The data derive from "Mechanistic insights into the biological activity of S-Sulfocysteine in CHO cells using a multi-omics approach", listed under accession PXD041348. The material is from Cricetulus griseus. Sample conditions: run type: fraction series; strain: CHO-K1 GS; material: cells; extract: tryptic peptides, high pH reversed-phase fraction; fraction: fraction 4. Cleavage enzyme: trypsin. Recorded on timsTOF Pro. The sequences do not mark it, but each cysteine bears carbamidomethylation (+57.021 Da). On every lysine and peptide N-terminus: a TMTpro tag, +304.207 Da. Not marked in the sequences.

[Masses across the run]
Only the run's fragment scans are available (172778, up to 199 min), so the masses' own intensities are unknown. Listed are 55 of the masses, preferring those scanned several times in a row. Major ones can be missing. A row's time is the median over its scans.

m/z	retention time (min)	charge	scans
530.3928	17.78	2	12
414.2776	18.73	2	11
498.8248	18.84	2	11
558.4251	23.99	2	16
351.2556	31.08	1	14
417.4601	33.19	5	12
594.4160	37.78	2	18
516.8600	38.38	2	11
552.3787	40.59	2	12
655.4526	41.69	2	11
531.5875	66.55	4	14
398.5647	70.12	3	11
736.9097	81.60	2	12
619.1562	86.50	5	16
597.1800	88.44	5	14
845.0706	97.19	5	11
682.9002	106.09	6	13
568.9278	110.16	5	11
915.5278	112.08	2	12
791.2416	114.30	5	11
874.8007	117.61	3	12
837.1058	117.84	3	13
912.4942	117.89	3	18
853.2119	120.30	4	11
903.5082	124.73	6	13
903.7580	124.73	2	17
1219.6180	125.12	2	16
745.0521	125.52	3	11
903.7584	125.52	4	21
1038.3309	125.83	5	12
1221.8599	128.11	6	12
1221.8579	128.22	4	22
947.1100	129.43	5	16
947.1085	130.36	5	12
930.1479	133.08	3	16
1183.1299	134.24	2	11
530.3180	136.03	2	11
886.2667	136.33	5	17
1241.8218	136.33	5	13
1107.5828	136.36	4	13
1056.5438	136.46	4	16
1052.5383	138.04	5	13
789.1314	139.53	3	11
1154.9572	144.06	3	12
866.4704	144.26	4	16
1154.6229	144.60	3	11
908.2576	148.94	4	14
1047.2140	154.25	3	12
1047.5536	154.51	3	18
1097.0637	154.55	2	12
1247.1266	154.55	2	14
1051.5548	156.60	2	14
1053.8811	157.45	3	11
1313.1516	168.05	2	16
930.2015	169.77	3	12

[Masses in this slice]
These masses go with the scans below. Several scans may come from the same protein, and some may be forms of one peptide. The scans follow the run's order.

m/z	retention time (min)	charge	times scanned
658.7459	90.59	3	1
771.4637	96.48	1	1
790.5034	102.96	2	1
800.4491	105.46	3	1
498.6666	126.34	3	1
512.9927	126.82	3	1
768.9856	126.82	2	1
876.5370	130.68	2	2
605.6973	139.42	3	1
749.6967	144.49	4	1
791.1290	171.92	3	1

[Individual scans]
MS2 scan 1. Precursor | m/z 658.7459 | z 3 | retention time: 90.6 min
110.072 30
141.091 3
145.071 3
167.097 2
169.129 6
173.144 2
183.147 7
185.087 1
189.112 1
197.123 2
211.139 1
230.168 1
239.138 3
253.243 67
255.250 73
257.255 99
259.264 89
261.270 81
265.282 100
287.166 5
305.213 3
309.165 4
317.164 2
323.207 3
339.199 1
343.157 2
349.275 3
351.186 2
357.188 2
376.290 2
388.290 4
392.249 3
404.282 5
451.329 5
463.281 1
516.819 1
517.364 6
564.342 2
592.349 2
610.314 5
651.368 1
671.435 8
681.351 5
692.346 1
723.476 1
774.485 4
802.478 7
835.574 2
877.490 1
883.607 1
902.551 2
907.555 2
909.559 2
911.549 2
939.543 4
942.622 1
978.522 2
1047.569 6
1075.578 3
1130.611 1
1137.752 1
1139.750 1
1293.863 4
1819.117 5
Call: SMSAPVTLKK (90%)
From: Acyl-coenzyme A thioesterase 9 (H671_xg20731, A0A061HZ82)
Peak annotations: tag ion 305.21; b1 392.25; b3 610.31; b4 681.35; b6 877.49; y2 883.61; b7 978.52; y6 1293.86

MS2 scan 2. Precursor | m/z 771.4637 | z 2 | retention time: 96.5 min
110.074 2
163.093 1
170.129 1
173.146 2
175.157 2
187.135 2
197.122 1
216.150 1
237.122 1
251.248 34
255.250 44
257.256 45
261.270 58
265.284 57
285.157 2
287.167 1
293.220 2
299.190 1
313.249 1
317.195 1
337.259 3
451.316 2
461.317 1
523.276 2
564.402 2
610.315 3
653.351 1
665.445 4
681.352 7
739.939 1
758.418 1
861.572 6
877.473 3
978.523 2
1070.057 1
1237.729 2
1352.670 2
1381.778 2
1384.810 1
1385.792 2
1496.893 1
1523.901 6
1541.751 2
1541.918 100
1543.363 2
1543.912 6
Compared with scan 1, this peptide measures about 432.30 Da lighter. The peaks in common include scan 1's b3, b4, b6 and b7. Shifted by that mass: scan 1's y6 to 861.57 (y5 here).
Call: SMSAPVTLK (90%)
From: Acyl-coenzyme A thioesterase 9 (H671_xg20731, A0A061HZ82)
Peak annotations: y1 451.32; b2 523.28; y2 564.40; b3 610.32; y3 665.45; b4 681.35; y5 861.57; b6 877.47; b7 978.52; prec 1541.92

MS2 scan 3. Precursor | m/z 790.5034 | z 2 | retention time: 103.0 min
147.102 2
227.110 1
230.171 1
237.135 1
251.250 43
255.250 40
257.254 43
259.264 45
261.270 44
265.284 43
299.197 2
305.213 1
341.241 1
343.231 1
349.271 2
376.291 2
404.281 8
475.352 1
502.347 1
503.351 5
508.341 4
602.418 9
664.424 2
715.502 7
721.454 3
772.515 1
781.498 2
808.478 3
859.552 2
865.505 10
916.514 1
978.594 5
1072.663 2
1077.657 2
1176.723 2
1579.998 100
Call: VVVLGSGGVGK (99%)
From: Ras-related protein Rap-2 (Rap2c, A0A061HUG1)
Peak annotations: tag ion 305.21; a1 376.29; b1 404.28; a2 475.35; b2 503.35; y2 508.34; b3 602.42; y4 664.42; b4 715.50; y5 721.45; b5 772.52; prec-18^2 781.50; y6 808.48; b6 859.55; y7 865.51; y8 978.59; b9 1072.66; y9 1077.66; y10 1176.72; prec 1580.00

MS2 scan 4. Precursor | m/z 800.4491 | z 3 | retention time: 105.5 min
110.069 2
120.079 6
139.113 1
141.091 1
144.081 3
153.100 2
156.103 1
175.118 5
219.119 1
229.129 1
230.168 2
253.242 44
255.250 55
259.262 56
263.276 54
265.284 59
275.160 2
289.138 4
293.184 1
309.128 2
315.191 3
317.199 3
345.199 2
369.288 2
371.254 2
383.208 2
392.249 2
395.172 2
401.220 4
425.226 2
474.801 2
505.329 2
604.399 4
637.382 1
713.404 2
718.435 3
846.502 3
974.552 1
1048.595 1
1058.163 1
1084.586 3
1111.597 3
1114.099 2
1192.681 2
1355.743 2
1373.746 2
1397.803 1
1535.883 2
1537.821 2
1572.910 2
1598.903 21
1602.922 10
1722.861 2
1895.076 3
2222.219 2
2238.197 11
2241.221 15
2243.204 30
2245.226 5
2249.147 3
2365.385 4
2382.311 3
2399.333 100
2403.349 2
Call: SLVNQQSFQDIKPMR (85%)
From: Ras-related protein Rap-2 (Rap2c, A0A061HUG1)
Peak annotations: immonium F 120.08; y1 175.12; y2-17 289.14; b1 392.25; y5^2 474.80; b2 505.33; b3 604.40; y9^2 713.40; b4 718.44; b5 846.50; b6 974.55; prec 2399.33

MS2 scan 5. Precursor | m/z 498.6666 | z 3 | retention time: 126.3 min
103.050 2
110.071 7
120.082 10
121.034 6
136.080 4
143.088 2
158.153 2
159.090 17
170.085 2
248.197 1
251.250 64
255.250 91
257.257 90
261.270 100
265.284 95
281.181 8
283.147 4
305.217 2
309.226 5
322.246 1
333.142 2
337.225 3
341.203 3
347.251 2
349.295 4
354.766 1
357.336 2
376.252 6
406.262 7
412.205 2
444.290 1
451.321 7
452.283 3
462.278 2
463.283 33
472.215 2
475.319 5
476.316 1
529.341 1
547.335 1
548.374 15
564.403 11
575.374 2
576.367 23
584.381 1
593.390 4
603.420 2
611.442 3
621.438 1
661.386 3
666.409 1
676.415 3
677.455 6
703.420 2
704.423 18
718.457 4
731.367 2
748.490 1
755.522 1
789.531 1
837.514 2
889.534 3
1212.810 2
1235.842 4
Call: TGIQILLK (98%)
From: Clustered mitochondria protein homolog (Cluh, A0A9J7GCB7)
Peak annotations: b1 406.26; y1 451.32; b2 463.28; a3 548.37; y2 564.40; b3 576.37; b4 704.42

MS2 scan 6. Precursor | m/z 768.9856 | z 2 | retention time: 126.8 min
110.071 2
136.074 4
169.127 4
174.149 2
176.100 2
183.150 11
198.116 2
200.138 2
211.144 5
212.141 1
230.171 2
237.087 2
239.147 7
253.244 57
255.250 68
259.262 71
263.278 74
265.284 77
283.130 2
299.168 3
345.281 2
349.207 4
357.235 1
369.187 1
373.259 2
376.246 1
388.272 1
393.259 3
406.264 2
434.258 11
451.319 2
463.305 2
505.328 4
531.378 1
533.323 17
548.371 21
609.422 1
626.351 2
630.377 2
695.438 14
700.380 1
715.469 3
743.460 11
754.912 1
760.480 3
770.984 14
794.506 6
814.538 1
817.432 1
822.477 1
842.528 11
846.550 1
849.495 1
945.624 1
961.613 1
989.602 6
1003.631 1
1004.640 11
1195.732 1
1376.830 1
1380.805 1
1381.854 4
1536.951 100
Call: EVPLVFPK (99%)
From: Acyl-coenzyme A thioesterase 9 (H671_xg20731, A0A061HZ82)
Peak annotations: a1 406.26; b1 434.26; y1 451.32; a2 505.33; b2 533.32; y2 548.37; b3 630.38; y3 695.44; a4 715.47; b4 743.46; y4 794.51; a5 814.54; b5 842.53; b6 989.60; y6 1004.64; prec 1536.95

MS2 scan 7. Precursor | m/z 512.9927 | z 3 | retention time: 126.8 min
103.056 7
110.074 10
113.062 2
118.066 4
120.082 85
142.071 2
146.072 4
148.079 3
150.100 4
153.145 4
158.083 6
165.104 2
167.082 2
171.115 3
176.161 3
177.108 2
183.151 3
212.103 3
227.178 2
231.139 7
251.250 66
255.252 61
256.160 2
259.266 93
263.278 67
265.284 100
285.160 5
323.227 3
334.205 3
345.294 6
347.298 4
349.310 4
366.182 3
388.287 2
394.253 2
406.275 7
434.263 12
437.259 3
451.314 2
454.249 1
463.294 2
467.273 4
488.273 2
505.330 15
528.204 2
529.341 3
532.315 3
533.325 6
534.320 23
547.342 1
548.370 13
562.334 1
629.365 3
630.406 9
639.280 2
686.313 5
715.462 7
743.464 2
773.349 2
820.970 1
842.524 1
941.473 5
Same neutral mass as scan 6, at another charge and at about the same time. Recurring here: that scan's b1, b2, b4, b5, y1 and y2.
Call: EVPLVFPK (95%)
From: Acyl-coenzyme A thioesterase 9 (H671_xg20731, A0A061HZ82)
Peak annotations: immonium F 120.08; b1 434.26; y1 451.31; a2 505.33; b2 533.33; y2 548.37; a4 715.46; b4 743.46; b5 842.52

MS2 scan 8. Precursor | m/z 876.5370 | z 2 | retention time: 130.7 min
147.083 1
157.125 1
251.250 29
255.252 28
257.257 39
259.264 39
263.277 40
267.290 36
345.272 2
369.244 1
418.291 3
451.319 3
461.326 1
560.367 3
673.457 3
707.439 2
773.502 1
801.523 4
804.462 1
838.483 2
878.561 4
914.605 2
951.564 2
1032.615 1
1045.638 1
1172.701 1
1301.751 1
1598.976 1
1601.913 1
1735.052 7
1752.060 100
Call: LAALQLMQQK (90%)
From: Clustered mitochondria protein homolog (Cluh, A0A9J7GCB7)
Peak annotations: b1 418.29; y1 451.32; b3 560.37; b4 673.46; y3 707.44; b5 801.52; y4 838.48; b6 914.61; y5 951.56; b7 1045.64; b9 1301.75; prec 1752.06

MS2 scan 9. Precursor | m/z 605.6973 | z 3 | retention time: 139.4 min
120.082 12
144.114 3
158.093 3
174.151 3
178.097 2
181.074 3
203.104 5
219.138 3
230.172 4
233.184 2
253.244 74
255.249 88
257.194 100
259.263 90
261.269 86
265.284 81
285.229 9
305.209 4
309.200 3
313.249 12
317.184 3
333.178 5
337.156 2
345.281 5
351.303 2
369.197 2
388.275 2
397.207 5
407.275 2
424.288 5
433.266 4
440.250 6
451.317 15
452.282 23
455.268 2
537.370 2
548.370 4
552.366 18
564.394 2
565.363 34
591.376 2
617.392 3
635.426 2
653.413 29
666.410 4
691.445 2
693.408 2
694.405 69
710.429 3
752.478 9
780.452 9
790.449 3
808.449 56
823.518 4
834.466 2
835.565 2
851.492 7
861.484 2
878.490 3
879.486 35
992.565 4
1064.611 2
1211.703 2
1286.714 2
Call: FLENALAVTTK (99%)
From: Clustered mitochondria protein homolog (Cluh, A0A9J7GCB7)
Peak annotations: immonium F 120.08; a1 424.29; y1 451.32; b1 452.28; a2 537.37; y2 552.37; b2 565.36; y3 653.41; a3 666.41; b3 694.41; y4 752.48; a4 780.45; b4-18 790.45; b4 808.45; y5 823.52; a5 851.49; b5-18 861.48; b5 879.49; b6 992.57

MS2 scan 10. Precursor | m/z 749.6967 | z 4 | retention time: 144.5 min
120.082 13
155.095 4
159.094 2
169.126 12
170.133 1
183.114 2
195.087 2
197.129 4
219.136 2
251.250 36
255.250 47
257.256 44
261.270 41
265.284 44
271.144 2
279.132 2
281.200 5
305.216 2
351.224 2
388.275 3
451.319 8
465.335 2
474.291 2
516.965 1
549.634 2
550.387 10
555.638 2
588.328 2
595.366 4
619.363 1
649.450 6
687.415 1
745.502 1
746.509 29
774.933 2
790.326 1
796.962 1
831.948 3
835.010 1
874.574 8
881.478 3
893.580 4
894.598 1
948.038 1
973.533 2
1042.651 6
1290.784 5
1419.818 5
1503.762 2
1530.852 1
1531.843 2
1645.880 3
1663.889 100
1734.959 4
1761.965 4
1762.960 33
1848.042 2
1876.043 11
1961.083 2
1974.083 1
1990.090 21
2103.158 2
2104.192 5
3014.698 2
Call: HKPAFTEEDVLNIFPVVK (90%)
From: Clustered mitochondria protein homolog (Cluh, A0A9J7GCB7)
Peak annotations: immonium F 120.08; int PV 197.13; tag ion 305.22; y1 451.32; b8^3 516.97; y2 550.39; b10^3 588.33; b5^2 595.37; y3 649.45; y4 746.51; b8^2 774.93; b2 874.57; y5 893.58; b4 1042.65; b6 1290.78; b7 1419.82; b8-18 1530.85; b8-17 1531.84; b9-18 1645.88; b9 1663.89; a10 1734.96; b10 1762.96; a11 1848.04; b11 1876.04; b12 1990.09; b13 2103.16; y16-18 2104.19

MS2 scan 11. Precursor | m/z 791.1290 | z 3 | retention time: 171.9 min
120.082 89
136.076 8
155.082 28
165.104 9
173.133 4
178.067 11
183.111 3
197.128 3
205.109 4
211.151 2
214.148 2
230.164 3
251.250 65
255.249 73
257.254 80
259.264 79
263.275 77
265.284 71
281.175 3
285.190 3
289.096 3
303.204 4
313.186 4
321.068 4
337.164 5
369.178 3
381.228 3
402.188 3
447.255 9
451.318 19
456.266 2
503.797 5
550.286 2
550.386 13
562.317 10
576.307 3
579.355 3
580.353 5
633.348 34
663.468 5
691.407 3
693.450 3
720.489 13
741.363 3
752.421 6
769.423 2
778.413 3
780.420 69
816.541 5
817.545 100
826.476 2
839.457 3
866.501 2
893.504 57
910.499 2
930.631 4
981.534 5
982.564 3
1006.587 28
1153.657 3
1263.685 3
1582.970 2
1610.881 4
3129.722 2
Call: DAAAFLLFCQIPGLVK (99%)
From: a variant or close relative of Clustered mitochondria protein homolog (Cluh, A0A9J7GCB7)
Peak annotations: immonium F 120.08; int PG 155.08; int CQ 289.10; y1 451.32; y2 550.39; b3 562.32; b4 633.35; y3 663.47; y4 720.49; a5 752.42; b5 780.42; y5 817.55; b6 893.50; y6 930.63; b7 1006.59; b8 1153.66

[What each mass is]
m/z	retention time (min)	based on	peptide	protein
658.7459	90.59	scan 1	SMSAPVTLKK	Acyl-coenzyme A thioesterase 9 (A0A061HZ82)
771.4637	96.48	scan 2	SMSAPVTLK	Acyl-coenzyme A thioesterase 9 (A0A061HZ82)
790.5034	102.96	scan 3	VVVLGSGGVGK	Rap2c
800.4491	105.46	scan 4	SLVNQQSFQDIKPMR	Rap2c
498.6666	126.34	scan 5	TGIQILLK	Cluh
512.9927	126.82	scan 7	EVPLVFPK	Acyl-coenzyme A thioesterase 9 (A0A061HZ82)
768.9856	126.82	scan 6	EVPLVFPK	Acyl-coenzyme A thioesterase 9 (A0A061HZ82)
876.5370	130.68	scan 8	LAALQLMQQK	Cluh
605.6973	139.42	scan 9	FLENALAVTTK	Cluh
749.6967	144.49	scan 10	HKPAFTEEDVLNIFPVVK	Cluh
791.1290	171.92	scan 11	DAAAFLLFCQIPGLVK	a variant or close relative of Cluh

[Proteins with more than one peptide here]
- Scans 1, 2, 6 and 7: 3 peptides of Acyl-coenzyme A thioesterase 9 (H671_xg20731, A0A061HZ82). These scans cover residues 428-435 and 452-461 of its 483 residues.
- Scans 3 and 4: 2 peptides of Ras-related protein Rap-2 (Rap2c, A0A061HUG1). These scans cover residues 6-16 and 83-97 of its 183 residues.
- Scans 5, 8, 9, 10 and 11: 5 peptides of Clustered mitochondria protein homolog (Cluh, A0A9J7GCB7) or of its close relatives.